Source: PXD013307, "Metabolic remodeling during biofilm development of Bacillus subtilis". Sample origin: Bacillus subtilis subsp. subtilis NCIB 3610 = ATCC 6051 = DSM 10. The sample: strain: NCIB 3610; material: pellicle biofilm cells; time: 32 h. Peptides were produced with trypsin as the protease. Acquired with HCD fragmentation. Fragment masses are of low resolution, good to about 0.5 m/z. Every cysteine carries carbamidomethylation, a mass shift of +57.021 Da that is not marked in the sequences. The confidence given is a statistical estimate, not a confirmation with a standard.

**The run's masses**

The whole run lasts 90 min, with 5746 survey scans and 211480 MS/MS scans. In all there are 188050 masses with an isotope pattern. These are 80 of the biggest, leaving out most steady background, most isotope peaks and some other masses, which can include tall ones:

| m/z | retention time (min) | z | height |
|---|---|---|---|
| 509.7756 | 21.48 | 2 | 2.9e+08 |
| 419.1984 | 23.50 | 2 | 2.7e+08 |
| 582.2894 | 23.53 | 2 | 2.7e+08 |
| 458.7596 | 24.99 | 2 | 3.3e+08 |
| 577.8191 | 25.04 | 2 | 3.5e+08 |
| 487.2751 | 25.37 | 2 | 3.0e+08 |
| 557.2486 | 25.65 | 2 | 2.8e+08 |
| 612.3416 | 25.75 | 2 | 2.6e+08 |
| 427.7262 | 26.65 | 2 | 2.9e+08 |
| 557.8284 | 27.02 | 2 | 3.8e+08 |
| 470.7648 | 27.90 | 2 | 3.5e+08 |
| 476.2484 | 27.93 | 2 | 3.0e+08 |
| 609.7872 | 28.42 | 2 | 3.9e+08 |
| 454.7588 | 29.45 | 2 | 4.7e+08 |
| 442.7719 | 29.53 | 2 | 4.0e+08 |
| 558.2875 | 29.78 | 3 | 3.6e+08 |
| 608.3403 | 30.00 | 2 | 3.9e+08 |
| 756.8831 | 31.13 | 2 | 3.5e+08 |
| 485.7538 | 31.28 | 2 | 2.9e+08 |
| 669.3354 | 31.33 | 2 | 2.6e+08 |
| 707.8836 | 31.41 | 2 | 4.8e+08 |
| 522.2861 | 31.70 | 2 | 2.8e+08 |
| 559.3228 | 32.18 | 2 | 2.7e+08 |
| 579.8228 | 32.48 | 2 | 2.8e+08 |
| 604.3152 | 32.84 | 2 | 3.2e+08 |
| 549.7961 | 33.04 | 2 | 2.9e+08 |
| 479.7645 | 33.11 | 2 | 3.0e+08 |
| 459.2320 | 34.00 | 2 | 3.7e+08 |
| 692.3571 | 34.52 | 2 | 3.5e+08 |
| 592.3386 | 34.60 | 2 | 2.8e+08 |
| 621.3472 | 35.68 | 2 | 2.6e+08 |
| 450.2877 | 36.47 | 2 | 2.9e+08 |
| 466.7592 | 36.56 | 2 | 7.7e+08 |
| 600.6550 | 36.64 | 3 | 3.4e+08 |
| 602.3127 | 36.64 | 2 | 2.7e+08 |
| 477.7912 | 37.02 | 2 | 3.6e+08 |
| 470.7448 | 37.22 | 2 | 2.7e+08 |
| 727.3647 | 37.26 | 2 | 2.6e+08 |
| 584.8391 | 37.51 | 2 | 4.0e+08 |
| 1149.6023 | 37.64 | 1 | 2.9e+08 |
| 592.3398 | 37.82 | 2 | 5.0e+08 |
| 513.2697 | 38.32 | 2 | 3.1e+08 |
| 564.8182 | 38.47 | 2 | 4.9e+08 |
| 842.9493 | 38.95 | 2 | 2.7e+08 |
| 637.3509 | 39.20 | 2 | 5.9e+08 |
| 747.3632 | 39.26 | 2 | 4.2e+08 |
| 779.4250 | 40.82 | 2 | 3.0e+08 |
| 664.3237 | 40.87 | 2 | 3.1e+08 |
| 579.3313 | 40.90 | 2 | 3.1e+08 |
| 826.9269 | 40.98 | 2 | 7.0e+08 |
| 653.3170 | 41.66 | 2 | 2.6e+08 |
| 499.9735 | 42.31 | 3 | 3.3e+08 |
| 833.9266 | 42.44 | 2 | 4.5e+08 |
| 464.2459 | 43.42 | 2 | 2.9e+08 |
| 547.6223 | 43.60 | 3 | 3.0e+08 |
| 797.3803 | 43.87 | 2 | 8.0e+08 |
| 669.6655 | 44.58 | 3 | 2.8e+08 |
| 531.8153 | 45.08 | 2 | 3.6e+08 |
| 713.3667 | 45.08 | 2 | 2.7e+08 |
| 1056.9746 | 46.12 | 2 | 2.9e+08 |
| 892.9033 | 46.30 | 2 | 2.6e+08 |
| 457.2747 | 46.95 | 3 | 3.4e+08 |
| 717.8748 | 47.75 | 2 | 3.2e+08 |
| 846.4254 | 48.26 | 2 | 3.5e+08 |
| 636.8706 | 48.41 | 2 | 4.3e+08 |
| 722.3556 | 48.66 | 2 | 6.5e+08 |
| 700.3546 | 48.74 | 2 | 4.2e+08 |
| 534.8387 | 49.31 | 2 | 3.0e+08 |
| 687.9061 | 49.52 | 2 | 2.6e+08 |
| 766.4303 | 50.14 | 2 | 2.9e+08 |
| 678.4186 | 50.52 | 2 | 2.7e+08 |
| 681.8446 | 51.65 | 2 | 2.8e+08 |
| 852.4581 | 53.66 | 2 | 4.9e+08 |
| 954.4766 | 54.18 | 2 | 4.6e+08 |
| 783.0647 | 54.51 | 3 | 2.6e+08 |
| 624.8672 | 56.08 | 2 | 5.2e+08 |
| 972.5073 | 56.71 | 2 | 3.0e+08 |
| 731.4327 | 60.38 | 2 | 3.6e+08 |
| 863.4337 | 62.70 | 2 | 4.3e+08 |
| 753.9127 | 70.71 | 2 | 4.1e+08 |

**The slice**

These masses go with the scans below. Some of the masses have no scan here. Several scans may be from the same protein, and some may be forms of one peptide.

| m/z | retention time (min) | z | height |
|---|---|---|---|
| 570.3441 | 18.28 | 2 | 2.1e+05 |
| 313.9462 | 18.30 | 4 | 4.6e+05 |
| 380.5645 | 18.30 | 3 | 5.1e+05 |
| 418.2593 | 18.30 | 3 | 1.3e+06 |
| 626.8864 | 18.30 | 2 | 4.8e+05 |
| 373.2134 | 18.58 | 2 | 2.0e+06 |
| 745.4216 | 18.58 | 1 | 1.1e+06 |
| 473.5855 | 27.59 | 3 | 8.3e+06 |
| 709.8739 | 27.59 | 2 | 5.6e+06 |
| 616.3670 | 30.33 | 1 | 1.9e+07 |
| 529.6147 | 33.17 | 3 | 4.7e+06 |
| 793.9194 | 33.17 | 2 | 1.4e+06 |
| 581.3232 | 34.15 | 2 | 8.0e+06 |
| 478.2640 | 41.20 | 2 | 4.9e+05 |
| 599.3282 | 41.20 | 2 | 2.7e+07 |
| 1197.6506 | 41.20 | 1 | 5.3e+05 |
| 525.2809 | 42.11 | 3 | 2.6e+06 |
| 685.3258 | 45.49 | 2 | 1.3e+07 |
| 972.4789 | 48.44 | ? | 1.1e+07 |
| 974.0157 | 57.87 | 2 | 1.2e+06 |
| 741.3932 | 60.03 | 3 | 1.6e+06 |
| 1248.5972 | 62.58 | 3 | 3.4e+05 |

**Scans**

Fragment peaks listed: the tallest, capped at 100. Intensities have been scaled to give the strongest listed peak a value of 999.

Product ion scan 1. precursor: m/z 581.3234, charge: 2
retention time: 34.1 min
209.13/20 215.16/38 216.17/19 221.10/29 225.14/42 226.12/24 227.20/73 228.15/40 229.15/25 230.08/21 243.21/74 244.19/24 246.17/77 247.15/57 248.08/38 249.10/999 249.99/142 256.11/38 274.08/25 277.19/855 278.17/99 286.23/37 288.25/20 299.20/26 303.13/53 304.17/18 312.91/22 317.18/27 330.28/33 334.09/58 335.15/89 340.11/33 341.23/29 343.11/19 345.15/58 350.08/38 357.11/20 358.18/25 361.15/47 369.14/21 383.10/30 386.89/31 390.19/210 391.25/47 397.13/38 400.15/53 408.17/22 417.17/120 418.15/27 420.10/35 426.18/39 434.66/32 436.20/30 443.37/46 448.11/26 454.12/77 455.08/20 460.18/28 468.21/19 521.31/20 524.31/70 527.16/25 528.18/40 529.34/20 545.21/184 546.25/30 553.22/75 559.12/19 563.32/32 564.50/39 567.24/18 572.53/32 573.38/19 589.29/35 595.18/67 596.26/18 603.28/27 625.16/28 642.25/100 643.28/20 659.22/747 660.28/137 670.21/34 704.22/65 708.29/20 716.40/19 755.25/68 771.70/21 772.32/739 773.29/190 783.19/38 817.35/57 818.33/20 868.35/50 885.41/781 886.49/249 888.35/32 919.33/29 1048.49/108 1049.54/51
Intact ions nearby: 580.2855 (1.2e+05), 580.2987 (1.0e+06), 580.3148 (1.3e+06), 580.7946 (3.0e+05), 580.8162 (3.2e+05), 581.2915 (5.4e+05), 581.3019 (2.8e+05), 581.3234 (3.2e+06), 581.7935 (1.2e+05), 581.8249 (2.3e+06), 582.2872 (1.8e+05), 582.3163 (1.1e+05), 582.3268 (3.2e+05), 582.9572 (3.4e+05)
Peak labels: y2 +QR 303.13; y3 +N 417.17; y4 +Q 545.21; y5 +N 659.22; y6 +L 772.32; y7 +L 885.41; y8 +Y 1048.49; b2 +LY 277.19; b3 +L 390.19; y3-NH3 400.15; y4-NH3 528.18; y5-NH3 642.25; a2 249.10; b3 M+1 391.25; y3 M+1 418.15; y4 M+1 546.25; y5-NH3 M+1 643.28; y5 M+1 660.28; y6 M+1 773.29; y7 M+1 886.49; y8 M+1 1049.54
Proposed peptide: LYLLNQNQR
Conf.: 99%
Source protein: Plipastatin synthase subunit D (ppsD, P94459)

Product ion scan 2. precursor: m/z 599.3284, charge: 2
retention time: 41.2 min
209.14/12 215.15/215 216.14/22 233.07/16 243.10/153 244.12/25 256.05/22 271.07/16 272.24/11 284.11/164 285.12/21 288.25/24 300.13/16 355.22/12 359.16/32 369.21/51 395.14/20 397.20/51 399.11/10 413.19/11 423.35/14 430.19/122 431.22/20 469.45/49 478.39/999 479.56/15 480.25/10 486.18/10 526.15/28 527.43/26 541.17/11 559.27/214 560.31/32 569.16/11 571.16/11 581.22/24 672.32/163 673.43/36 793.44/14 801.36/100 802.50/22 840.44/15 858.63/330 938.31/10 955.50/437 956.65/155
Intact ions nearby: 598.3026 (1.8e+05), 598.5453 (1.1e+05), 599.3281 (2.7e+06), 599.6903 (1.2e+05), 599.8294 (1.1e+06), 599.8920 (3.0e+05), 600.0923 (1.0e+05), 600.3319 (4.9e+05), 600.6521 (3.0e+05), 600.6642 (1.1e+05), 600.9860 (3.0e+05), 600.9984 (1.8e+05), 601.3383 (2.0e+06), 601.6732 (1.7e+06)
Peak labels: y2 +LR 288.25; y3 +A 359.16; y4 +A 430.19; y5 +E 559.27; y6 +I 672.32; y7 +E 801.36; y8 +G 858.63; y9 +P 955.50; y9^2 478.39; b2 +IE 243.10; b4 +PG 397.20; b5 +E 526.15; a2 215.15; a4 369.21; y4 M+1 431.22; y5 M+1 560.31; y6 M+1 673.43; y7 M+1 802.50; y9 M+1 956.65
Proposed peptide: IEPGEIEAALR
Conf.: 99%
Source protein: Plipastatin synthase subunit D (ppsD, P94459) (or a close relative)

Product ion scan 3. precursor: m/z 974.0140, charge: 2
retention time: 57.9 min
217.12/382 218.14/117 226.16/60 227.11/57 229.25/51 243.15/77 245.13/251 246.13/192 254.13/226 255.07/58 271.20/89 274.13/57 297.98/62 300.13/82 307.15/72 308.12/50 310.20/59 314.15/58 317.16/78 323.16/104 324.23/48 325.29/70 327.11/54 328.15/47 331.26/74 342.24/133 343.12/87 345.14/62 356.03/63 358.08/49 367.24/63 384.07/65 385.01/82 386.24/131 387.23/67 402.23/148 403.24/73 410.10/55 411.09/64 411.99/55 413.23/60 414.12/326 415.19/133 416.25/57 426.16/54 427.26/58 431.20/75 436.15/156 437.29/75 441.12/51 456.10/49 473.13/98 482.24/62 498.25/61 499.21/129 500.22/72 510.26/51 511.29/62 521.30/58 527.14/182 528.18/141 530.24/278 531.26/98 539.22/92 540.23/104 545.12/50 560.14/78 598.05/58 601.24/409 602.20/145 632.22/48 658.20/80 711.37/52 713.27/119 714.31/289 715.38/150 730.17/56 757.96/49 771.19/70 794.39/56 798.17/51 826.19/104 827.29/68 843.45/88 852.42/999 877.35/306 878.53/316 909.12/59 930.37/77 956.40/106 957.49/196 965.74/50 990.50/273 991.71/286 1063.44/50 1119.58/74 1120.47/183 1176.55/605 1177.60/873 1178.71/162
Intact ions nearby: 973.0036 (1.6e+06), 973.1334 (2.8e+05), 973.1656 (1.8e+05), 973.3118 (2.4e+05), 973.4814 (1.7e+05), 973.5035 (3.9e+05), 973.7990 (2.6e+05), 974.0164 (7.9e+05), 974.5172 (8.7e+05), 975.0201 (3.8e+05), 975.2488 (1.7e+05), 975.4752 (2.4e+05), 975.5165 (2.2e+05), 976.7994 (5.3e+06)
Peak labels: y2 +AR 246.13; y3 +V 345.14; y4 +G 402.23; y5 +A 473.13; y6 +G 530.24; y7 +A 601.24; y8 +I 714.31; y9 +Y 877.35; y10 +L 990.50; y11 +E 1119.58; y12 +G 1176.55; y17^2 852.42; b2 +ML 245.13; b3 +P 342.24; b4 +V 441.12; b5 +G 498.25; b6 +C 658.20; b9 +IGE 957.49; y3-H2O 327.11; a2 217.12; a3 314.15; a4 413.23; y6 M+1 531.26; y7 M+1 602.20; y8 M+1 715.38
Proposed peptide: MLPVGCIGELYIAGAGVAR
Conf.: 99%
Source protein: Plipastatin synthase subunit D (ppsD, P94459)

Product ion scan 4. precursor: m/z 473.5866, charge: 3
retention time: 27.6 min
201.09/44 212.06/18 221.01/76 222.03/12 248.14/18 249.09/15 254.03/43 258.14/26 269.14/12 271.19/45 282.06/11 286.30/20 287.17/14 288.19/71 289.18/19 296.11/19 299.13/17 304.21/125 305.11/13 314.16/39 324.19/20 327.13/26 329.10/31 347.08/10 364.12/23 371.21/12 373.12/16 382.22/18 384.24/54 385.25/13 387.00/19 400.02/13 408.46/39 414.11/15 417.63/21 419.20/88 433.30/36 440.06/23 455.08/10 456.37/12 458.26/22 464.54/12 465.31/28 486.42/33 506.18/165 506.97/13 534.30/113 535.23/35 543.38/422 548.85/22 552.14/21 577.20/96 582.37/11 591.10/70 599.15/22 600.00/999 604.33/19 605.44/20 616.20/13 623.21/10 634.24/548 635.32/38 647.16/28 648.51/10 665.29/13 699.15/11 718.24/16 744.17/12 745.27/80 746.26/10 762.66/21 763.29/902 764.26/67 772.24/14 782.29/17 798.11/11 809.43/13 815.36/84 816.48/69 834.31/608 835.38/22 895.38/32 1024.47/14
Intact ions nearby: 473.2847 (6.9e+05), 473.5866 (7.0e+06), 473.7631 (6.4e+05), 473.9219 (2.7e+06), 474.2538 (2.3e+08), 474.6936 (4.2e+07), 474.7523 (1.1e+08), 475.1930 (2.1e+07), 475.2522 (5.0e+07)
Peak labels: y2 +ER 304.21; y3 +E 433.30; y4 +T 534.30; y7 +PAL 815.36; y7^2 408.46; y8^2 +R 486.42; y9^2 +N 543.38; y10^2 +L 600.00; b2 +GY 221.01; y4 M+1 535.23
Proposed peptide: GYLNRPALTEER
Conf.: 99%
Source protein: Plipastatin synthase subunit D (ppsD, P94459) (or a close relative)

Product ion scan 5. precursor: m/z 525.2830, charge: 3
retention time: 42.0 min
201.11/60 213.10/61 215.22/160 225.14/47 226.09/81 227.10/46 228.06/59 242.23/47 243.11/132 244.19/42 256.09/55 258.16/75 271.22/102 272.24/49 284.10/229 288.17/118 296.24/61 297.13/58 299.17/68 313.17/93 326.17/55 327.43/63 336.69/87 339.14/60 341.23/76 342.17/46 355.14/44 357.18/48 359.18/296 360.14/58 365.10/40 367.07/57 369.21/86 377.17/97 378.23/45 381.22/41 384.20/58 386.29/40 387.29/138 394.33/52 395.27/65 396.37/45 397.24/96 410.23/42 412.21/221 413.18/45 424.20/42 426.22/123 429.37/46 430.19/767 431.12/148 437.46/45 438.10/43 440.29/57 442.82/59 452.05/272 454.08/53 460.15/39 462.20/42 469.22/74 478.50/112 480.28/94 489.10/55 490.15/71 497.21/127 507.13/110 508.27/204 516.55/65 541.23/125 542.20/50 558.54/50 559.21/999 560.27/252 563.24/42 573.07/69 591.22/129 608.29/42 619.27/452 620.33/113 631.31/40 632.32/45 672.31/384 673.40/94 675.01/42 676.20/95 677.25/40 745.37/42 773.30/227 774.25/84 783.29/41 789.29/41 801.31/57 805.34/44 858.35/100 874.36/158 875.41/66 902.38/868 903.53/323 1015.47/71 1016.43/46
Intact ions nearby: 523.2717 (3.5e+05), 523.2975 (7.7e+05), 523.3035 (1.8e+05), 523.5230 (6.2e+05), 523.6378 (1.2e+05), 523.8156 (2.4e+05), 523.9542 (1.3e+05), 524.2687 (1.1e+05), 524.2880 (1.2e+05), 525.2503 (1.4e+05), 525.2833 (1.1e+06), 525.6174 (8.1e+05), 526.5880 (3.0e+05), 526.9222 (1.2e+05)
Compared with scan 2, this peptide measures about 376.18 Da heavier. Shared peaks include that scan's y2, y3, y4, y5, y6, y7, y8 and y9^2. Shifted by that mass: that scan's b2 to 619.27 (b5 here), b4 to 773.30 (b7 here), b5 to 902.38 (b8 here).
Peak labels: y2 +LR 288.17; y3 +A 359.18; y4 +A 430.19; y5 +E 559.21; y6 +I 672.31; y6^2 336.69; y7 +E 801.31; y8 +G 858.35; y9^2 +P 478.50; b3 +GYR 377.17; b4 +I 490.15; b5 +E 619.27; b7 +PG 773.30; b7^2 387.29; b8 +E 902.38; b9 +I 1015.47; b9^2 508.27; b11^2 +EA 608.29; y4-H2O 412.21; y5-H2O 541.23; a5 591.22; y12^3 or b8^2 452.05; y4 M+1 431.12; y5 M+1 560.27; b5 M+1 620.33; y6 M+1 673.40; b7 M+1 774.25; b8 M+1 903.53; b9 M+1 1016.43
Proposed peptide: GYRIEPGEIEAALR
Conf.: 99%
Source protein: Plipastatin synthase subunit D (ppsD, P94459) (or a close relative)

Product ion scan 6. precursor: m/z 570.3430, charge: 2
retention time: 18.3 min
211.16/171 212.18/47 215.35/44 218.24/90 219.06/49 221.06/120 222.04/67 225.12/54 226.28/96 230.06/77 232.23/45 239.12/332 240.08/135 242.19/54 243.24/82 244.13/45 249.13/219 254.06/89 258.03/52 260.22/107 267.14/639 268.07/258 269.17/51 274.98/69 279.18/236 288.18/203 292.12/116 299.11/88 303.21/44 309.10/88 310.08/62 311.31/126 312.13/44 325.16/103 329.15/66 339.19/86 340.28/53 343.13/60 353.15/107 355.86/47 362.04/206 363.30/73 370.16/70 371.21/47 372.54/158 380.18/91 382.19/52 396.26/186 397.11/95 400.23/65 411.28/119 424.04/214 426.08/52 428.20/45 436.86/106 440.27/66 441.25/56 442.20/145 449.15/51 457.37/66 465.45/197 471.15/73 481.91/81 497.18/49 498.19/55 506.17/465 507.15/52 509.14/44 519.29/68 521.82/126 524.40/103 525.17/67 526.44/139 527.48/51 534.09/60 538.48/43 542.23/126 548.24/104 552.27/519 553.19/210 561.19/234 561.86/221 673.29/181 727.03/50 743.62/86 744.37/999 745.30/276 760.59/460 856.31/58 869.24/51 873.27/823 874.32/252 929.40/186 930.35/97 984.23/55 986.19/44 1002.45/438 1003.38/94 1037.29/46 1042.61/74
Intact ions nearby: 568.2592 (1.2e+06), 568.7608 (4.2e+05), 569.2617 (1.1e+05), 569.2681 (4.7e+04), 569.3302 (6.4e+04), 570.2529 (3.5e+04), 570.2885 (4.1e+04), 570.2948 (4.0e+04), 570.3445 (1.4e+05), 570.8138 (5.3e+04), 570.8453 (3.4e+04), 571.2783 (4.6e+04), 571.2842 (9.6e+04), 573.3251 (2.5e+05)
Peak labels: y3 +HVR 411.28; y4 +H 548.24; y6 +PV 744.37; y7^2 +K 436.86; y8 +G 929.40; y8^2 465.45; y9 +I 1042.61; y9^2 521.82; b2 +PI 211.16; b3 +G 268.07; b4 +K 396.26; p-H2O^2 561.19; y6 M+1 745.30; y8 M+1 930.35
Proposed peptide: PIGKPVHHVR
Conf.: 98%
Source protein: Plipastatin synthase subunit D (ppsD, P94459)

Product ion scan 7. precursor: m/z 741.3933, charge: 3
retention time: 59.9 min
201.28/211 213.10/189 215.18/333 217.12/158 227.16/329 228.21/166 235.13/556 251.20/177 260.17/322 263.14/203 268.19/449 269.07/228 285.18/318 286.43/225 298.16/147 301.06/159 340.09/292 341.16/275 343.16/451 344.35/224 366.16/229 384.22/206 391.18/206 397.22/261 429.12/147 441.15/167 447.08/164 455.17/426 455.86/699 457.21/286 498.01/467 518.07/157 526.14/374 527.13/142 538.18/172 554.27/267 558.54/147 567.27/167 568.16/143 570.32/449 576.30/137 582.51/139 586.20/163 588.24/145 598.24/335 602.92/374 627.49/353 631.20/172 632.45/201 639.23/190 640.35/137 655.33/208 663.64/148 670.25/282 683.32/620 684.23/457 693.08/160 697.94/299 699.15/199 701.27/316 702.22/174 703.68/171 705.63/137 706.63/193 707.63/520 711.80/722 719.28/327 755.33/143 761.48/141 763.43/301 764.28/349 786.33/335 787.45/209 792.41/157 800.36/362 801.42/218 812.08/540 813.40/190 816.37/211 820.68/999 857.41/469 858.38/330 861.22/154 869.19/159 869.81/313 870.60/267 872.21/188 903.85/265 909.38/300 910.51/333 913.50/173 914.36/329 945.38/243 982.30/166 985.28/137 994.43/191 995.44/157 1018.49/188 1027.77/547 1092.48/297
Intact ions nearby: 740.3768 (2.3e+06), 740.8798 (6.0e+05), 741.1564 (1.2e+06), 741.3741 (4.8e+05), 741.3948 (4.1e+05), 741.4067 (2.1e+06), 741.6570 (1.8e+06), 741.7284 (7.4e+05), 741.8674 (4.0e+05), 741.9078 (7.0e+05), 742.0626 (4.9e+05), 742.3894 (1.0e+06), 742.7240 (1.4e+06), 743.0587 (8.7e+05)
Peak labels: y2 +IK 260.17; y3 +H 397.22; y4 +E 526.14; y5 +L 639.23; y6 +F 786.33; y7 +A 857.41; y8 +H 994.43; y11^2 +SML 663.64; y12^2 +P 711.80; y13^2 +V 761.48; y15^3 +HF 602.92; b2 +IT 215.18; b6 701.27; b7 +V 800.36; b10^2 +PSM 558.54; b12^2 +LH 683.32; b13^2 +A 719.28; b14^2 +F 792.41; b16^2 +LE 913.50; b5 or y9^2 554.27; y4 M+1 527.13; b6 M+1 702.22; y6 M+1 787.45; b7 M+1 801.42; y7 M+1 858.38
Proposed peptide: ITAMHFVPSMLHAFLEHIK
Conf.: 99%
Source protein: Plipastatin synthase subunit D (ppsD, P94459)

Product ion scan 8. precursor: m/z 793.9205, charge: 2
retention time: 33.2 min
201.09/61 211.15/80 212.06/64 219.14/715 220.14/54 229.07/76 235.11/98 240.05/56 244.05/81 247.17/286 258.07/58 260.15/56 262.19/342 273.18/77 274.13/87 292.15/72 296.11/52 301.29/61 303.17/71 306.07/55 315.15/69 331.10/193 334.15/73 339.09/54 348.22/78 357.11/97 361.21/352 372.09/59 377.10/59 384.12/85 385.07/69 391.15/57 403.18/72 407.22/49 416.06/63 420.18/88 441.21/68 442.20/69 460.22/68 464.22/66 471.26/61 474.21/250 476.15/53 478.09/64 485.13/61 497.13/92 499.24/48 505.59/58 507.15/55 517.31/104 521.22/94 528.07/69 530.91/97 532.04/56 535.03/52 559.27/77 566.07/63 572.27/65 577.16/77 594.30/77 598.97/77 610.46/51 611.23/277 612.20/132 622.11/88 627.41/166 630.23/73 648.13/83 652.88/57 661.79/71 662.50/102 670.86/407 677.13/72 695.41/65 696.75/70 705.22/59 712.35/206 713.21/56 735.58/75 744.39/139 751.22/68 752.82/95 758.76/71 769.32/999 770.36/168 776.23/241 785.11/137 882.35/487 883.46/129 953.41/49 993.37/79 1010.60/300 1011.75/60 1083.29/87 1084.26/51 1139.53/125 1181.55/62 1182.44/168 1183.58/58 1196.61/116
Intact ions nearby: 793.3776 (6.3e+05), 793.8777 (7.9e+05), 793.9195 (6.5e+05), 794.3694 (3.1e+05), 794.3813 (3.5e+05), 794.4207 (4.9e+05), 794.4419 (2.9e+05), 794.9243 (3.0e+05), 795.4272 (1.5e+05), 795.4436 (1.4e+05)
Peak labels: y2 +SR 262.19; y3 +V 361.21; y4 +L 474.21; y5 +H 611.23; y6 +T 712.35; y7 +G 769.32; y8 +L 882.35; y9 +Q 1010.60; y10 +E 1139.53; y11 +G 1196.61; y12^2 +G 627.41; y13^2 +S 670.86; y14^2 +F 744.39; b2 +VF 247.17; b3 +S 334.15; b4 +G 391.15; b6 +GE 577.16; b7 +Q 705.22; y2-H2O 244.05; y5-NH3 594.30; y6-NH3 695.41; b2-H2O 229.07; b6-H2O 559.27; a2 219.14; a3 306.07; a5 420.18; p-H2O^2 785.11; y5 M+1 612.20; y6 M+1 713.21; y7 M+1 770.36; y8 M+1 883.46; y9 M+1 1011.75
Proposed peptide: VFSGGEQLGTHLVSR
Conf.: 99%
Source protein: Plipastatin synthase subunit D (ppsD, P94459)

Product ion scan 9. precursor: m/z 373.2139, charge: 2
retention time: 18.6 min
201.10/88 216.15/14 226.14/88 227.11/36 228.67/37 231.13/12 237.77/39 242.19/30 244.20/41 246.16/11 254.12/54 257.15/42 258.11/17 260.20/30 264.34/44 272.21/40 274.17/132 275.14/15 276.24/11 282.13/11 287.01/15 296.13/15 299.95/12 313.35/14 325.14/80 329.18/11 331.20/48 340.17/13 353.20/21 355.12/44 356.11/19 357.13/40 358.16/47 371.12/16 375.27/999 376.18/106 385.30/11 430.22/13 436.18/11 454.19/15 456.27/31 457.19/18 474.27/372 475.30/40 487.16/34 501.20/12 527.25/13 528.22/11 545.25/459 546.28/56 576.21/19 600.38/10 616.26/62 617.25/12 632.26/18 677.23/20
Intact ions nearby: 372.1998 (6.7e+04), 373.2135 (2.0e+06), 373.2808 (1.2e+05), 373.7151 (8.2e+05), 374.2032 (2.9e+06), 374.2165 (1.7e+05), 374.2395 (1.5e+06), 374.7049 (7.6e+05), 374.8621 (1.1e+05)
Peak labels: y2 +VR 274.17; y3 +T 375.27; y4 +V 474.27; y4^2 237.77; y5 +A 545.25; b2 +EA 201.10; b3 +A 272.21; y2-NH3 257.15; y3-H2O 357.13; y3-NH3 358.16; y4-H2O 456.27; b3-H2O 254.12; b4-H2O 353.20; a3 244.20; y3 M+1 376.18; y4 M+1 475.30; y5 M+1 546.28
Proposed peptide: EAAVTVR
Conf.: 99%
Source protein: Plipastatin synthase subunit D (ppsD, P94459) (or a close relative)

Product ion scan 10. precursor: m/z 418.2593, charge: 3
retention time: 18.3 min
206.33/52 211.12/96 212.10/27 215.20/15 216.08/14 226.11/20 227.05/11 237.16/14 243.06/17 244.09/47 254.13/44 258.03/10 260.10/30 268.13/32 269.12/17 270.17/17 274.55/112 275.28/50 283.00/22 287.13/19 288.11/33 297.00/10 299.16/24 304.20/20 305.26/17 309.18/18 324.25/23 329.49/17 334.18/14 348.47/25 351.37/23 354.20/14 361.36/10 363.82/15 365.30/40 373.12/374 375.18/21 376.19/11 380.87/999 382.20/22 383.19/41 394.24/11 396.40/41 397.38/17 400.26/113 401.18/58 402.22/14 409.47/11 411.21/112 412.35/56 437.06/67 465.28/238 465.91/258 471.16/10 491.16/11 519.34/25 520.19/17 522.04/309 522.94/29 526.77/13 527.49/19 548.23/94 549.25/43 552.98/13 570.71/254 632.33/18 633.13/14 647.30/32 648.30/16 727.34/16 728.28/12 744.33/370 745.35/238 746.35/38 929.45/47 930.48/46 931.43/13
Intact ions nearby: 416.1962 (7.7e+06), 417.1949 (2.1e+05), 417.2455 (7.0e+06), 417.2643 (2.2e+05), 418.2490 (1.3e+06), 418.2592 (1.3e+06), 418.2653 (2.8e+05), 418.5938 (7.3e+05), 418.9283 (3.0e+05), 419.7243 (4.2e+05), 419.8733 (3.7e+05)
Relative to scan 6, the neutral mass is about 113.08 Da heavier. The two peak together, so the shorter may have broken off the longer in the ion source. The peaks in common include that scan's y3, y4, y6, y8, y8^2 and y9^2.
Peak labels: y3 +HVR 411.21; y4 +H 548.23; y4^2 274.55; y5 +V 647.30; y6 +P 744.33; y6^2 373.12; y8 +GK 929.45; y8^2 465.28; y9^2 +I 522.04; y10^2 +P 570.71; y10^3 380.87; b2 +IP 211.12; y4 M+1 549.25; y5 M+1 648.30
Proposed peptide: IPIGKPVHHVR
Conf.: 99%
Source protein: Plipastatin synthase subunit D (ppsD, P94459)

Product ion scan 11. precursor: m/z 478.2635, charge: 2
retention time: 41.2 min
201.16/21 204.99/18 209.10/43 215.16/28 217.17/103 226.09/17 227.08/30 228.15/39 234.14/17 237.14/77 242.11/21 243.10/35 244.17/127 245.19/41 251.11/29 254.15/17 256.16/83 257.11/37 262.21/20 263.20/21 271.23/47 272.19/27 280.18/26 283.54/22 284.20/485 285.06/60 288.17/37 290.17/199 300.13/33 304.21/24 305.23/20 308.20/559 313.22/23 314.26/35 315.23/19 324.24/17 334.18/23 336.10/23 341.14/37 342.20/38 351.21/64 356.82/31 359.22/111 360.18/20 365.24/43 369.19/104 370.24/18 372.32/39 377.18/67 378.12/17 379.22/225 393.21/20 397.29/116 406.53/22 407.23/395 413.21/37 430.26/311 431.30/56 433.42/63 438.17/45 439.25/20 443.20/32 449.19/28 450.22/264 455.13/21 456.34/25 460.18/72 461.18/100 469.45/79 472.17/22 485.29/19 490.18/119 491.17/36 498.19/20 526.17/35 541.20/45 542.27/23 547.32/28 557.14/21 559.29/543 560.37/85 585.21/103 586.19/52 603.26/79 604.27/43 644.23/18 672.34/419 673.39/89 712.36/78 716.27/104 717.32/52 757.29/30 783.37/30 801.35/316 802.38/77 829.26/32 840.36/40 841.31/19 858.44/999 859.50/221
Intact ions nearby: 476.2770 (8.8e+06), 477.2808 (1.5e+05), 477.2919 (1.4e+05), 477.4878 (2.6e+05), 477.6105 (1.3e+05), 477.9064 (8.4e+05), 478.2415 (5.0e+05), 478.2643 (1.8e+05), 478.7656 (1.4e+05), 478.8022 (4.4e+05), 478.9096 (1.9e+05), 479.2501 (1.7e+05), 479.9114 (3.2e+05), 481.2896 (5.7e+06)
Compared with scan 2, this peptide measures about 242.13 Da lighter. The two peak together, so the shorter may have broken off the longer in the ion source. Recurring here: that scan's y2, y3, y4, y5, y6, y7 and y8. Shifted by that mass: scan 2's b5 to 284.20 (b3 here).
Peak labels: y2 +LR 288.17; y3 +A 359.22; y4 +A 430.26; y5 +E 559.29; y6 +I 672.34; y7 +E 801.35; y8 +G 858.44; b3 +PGE 284.20; b4 +I 397.29; b5 +E 526.17; y3-NH3 342.20; y4-NH3 413.21; y7-H2O 783.37; b4-H2O 379.22; a3 256.16; a4 369.19; y3 M+1 360.18; y4 M+1 431.30; y5 M+1 560.37; y6 M+1 673.39; y7 M+1 802.38; y8 M+1 859.50
Proposed peptide: PGEIEAALR
Conf.: 99%
Source protein: Plipastatin synthase subunit D (ppsD, P94459) (or a close relative)

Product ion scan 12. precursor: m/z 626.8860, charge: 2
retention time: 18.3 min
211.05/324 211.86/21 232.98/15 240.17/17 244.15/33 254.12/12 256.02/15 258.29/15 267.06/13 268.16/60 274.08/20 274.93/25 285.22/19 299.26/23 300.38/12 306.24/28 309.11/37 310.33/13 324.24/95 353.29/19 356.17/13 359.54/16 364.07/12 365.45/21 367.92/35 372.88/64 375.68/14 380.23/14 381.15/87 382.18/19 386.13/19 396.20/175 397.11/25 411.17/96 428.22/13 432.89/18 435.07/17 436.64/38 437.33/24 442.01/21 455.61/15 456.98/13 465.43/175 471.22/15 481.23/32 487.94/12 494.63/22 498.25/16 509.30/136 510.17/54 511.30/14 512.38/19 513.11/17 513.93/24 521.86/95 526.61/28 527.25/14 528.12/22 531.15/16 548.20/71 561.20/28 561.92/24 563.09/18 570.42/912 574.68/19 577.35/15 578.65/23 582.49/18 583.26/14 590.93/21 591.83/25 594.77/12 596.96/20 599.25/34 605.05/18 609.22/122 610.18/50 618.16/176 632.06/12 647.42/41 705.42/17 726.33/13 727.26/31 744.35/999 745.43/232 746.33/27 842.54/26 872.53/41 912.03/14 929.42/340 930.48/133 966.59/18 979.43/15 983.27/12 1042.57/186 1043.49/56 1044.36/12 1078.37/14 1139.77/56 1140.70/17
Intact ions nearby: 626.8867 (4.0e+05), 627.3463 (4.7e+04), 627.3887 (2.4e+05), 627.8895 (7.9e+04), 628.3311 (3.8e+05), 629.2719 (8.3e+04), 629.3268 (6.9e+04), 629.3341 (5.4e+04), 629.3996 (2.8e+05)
The same neutral mass as scan 10, at another charge and at about the same time. Shared peaks include scan 10's y3, y4, y5, y6, y8, y8^2, y9^2 and y10^2.
Peak labels: y2 +VR 274.08; y3 +H 411.17; y4 +H 548.20; y5 +V 647.42; y6 +P 744.35; y7 +K 872.53; y8 +G 929.42; y8^2 465.43; y9 +I 1042.57; y9^2 521.86; y10 +P 1139.77; y10^2 570.42; b2 +IP 211.05; b4 +IG 381.15; b5 +K 509.30; b8 +PVH 842.54; y6-NH3 727.26; b3-H2O 306.24; b3 or y5^2 324.24; p-H2O^2 618.16; b4 M+1 382.18; b5 M+1 510.17; y6 M+1 745.43; y8 M+1 930.48; y9 M+1 1043.49; y10 M+1 1140.70
Proposed peptide: IPIGKPVHHVR
Conf.: 99%
Source protein: Plipastatin synthase subunit D (ppsD, P94459)

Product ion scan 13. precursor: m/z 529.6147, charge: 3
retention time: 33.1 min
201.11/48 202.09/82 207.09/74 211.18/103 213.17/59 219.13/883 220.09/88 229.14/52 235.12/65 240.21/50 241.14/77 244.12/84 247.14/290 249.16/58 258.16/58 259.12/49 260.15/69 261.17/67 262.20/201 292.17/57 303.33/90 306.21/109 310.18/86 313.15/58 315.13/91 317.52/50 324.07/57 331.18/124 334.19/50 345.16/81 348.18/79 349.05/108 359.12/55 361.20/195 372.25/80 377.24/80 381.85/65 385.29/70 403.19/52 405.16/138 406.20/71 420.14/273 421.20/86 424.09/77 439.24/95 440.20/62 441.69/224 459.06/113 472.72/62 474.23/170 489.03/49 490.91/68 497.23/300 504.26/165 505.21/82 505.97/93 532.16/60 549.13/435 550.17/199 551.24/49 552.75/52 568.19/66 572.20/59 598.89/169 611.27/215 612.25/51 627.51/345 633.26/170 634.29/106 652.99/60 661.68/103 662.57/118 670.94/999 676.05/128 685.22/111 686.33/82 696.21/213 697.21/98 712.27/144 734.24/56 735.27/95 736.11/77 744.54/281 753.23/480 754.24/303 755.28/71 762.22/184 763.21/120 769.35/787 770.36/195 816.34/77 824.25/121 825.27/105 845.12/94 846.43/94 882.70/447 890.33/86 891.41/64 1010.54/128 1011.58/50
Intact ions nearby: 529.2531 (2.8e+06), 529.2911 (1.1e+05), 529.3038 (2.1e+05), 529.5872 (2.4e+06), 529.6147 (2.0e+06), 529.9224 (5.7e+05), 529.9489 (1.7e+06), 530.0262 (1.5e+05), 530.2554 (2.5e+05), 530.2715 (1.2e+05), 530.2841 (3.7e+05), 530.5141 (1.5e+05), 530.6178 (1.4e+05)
The same neutral mass as scan 8, at another charge and at about the same time. Shared peaks include scan 8's y4, y5, y6, y7, y9, y12^2, y13^2 and y14^2.
Peak labels: y2 +SR 262.20; y3 +V 361.20; y4 +L 474.23; y5 +H 611.27; y6 +T 712.27; y7 +G 769.35; y7^2 385.29; y8^2 +L 441.69; y9 +Q 1010.54; y9^2 505.97; y11^2 +GE 598.89; y12^2 +G 627.51; y13^2 +S 670.94; y14^2 +F 744.54; b2 +VF 247.14; b3 +S 334.19; y2-H2O 244.12; a2 219.13; a5 420.14; a3 or y5^2 306.21; y5 M+1 612.25; y7 M+1 770.36; y9 M+1 1011.58
Proposed peptide: VFSGGEQLGTHLVSR
Conf.: 99%
Source protein: Plipastatin synthase subunit D (ppsD, P94459)

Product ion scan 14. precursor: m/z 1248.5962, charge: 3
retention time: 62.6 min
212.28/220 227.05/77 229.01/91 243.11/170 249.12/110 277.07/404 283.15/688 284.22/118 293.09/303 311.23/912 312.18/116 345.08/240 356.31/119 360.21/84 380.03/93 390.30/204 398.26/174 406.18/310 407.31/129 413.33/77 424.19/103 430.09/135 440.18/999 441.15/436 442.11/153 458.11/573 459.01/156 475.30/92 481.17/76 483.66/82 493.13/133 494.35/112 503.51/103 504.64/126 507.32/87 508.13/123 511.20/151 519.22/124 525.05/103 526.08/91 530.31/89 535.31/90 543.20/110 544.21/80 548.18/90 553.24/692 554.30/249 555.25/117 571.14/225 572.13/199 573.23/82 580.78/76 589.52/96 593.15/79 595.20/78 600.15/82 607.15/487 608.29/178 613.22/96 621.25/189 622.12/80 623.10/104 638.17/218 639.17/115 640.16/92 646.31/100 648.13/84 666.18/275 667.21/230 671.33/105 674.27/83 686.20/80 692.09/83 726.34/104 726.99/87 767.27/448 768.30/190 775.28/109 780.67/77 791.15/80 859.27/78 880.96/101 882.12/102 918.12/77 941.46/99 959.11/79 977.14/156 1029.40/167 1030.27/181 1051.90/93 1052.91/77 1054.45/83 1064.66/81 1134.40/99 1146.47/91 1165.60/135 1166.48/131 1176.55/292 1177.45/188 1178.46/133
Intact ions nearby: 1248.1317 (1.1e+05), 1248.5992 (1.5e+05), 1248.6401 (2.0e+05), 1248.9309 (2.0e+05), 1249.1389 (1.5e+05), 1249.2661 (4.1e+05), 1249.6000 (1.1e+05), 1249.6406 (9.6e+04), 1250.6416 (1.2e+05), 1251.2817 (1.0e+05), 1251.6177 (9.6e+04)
Peak labels: y3 +HEK 413.33; y5 +PP 607.15; y6 +C 767.27; y8 +FD 1029.40; y19^2 1051.90; b2 +FY 311.23; b3 +E 440.18; b4 +L 553.24; b4^2 277.07; b5 +L 666.18; b2-H2O 293.09; b7-H2O 859.27; a2 283.15; y9 or b10 1176.55; b4 M+1 554.30; y5 M+1 608.29; y6 M+1 768.30
Proposed peptide: FYELLPNVSITNSYGPTEATVEAAFFDCPPHEK
Conf.: 90%
Source protein: Plipastatin synthase subunit D (ppsD, P94459)

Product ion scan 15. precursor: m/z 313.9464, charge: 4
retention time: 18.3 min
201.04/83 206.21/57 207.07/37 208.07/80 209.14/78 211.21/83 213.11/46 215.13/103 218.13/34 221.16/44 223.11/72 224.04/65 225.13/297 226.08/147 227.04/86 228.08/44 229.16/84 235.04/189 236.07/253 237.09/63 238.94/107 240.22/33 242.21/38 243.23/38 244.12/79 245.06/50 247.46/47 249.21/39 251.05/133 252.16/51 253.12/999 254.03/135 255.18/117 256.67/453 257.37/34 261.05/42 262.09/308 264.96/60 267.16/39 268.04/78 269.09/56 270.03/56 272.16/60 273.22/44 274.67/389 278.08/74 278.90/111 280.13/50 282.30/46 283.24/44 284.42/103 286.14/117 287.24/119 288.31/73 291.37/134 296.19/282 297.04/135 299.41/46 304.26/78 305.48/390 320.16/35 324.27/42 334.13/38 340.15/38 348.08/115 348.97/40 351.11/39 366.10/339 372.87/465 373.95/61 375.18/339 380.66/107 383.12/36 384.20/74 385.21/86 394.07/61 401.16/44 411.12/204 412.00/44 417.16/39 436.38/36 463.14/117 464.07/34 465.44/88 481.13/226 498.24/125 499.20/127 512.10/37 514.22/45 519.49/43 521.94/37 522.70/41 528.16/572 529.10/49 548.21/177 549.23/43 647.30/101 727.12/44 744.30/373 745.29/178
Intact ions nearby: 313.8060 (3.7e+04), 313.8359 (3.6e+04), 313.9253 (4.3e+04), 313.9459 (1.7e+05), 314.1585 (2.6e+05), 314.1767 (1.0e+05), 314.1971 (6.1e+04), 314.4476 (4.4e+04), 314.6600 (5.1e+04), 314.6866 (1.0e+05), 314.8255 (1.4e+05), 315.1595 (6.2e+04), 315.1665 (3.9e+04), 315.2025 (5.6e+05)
Same neutral mass as scan 10, in a different charge state and at about the same time. Shared peaks include that scan's b2, y3, y4, y4^2, y5, y6, y6^2 and y8^2.
Peak labels: y3 +HVR 411.12; y4 +H 548.21; y4^2 274.67; y5 +V 647.30; y6 +P 744.30; y6^2 372.87; y8^2 +GK 465.44; b2 +IP 211.21; a3 296.19; y3 M+1 412.00; y4 M+1 549.23; y6 M+1 745.29
Proposed peptide: IPIGKPVHHVR
Conf.: 99%
Source protein: Plipastatin synthase subunit D (ppsD, P94459)

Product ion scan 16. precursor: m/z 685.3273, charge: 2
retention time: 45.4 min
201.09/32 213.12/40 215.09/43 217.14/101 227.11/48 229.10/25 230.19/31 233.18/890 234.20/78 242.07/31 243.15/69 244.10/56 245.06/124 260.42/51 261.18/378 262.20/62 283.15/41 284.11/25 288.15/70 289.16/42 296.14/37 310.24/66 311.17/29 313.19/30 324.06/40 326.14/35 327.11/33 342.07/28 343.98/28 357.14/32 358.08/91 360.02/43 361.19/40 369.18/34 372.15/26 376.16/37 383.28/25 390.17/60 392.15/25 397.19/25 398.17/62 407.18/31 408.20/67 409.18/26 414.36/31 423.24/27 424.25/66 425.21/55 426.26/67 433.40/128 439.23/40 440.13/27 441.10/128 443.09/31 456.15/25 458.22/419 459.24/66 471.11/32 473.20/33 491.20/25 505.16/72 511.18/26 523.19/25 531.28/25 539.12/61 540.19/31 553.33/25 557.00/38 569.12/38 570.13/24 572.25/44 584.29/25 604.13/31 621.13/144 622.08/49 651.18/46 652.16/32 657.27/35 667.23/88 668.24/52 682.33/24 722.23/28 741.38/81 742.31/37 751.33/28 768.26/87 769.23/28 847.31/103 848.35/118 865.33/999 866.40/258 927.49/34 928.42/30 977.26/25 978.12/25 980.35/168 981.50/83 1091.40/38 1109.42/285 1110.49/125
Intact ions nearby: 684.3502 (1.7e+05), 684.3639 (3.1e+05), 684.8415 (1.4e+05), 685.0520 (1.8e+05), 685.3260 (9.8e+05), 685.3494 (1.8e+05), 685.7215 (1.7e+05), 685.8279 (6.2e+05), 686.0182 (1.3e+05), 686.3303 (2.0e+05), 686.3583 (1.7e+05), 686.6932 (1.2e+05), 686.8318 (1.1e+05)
Peak labels: y4 458.22; y5 +Y 621.13; y6 +F 768.26; y7 +P 865.33; y7^2 433.40; y8 +D 980.35; y9 +E 1109.42; b2 +FL 261.18; b3 +E 390.17; b4 +D 505.16; y4-NH3 441.10; y7-H2O 847.31; y7-NH3 848.35; y9-H2O 1091.40; b2-H2O 243.15; b3-H2O 372.15; b5-H2O 584.29; a2 233.18; y4 M+1 459.24; y5 M+1 622.08; y6 M+1 769.23; y7 M+1 866.40; y8 M+1 981.50; y9 M+1 1110.49
Proposed peptide: FLEDPFYPGER
Conf.: 99%
Source protein: Plipastatin synthase subunit D (ppsD, P94459) (or a close relative)

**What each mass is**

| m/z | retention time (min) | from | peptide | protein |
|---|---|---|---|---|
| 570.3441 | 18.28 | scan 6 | PIGKPVHHVR | ppsD |
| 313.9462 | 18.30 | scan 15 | IPIGKPVHHVR | ppsD |
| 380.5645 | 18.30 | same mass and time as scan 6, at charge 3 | PIGKPVHHVR | ppsD |
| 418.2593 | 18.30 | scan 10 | IPIGKPVHHVR | ppsD |
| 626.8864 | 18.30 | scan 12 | IPIGKPVHHVR | ppsD |
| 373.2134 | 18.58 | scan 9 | EAAVTVR | ppsD (or a close relative) |
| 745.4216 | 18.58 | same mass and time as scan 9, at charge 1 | EAAVTVR | ppsD (or a close relative) |
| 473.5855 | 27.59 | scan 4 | GYLNRPALTEER | ppsD (or a close relative) |
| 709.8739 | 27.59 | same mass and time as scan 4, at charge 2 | GYLNRPALTEER | ppsD (or a close relative) |
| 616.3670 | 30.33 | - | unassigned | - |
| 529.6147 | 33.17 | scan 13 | VFSGGEQLGTHLVSR | ppsD |
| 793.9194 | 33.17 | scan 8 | VFSGGEQLGTHLVSR | ppsD |
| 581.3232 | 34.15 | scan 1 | LYLLNQNQR | ppsD |
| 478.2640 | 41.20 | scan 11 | PGEIEAALR | ppsD (or a close relative) |
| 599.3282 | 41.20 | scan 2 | IEPGEIEAALR | ppsD (or a close relative) |
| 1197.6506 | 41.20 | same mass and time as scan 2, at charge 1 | IEPGEIEAALR | ppsD (or a close relative) |
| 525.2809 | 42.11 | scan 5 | GYRIEPGEIEAALR | ppsD (or a close relative) |
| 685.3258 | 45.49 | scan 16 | FLEDPFYPGER | ppsD (or a close relative) |
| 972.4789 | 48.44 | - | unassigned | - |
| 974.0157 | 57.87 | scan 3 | MLPVGCIGELYIAGAGVAR | ppsD |
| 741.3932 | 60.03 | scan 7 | ITAMHFVPSMLHAFLEHIK | ppsD |
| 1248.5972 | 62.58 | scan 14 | FYELLPNVSITNSYGPTEATVEAAFFDCPPHEK | ppsD |

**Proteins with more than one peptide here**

- Scans 1, 2, 3, 4, 5, 6, 7, 8, 9, 10, 11, 12, 13, 14, 15 and 16: 13 peptides of Plipastatin synthase subunit D (ppsD, P94459). These scans cover residues 1727-1745, 1759-1806, 1810-1871, 1901-1914 and 1921-1927 of its 3603 residues. 6 of the peptides could also come from a close relative.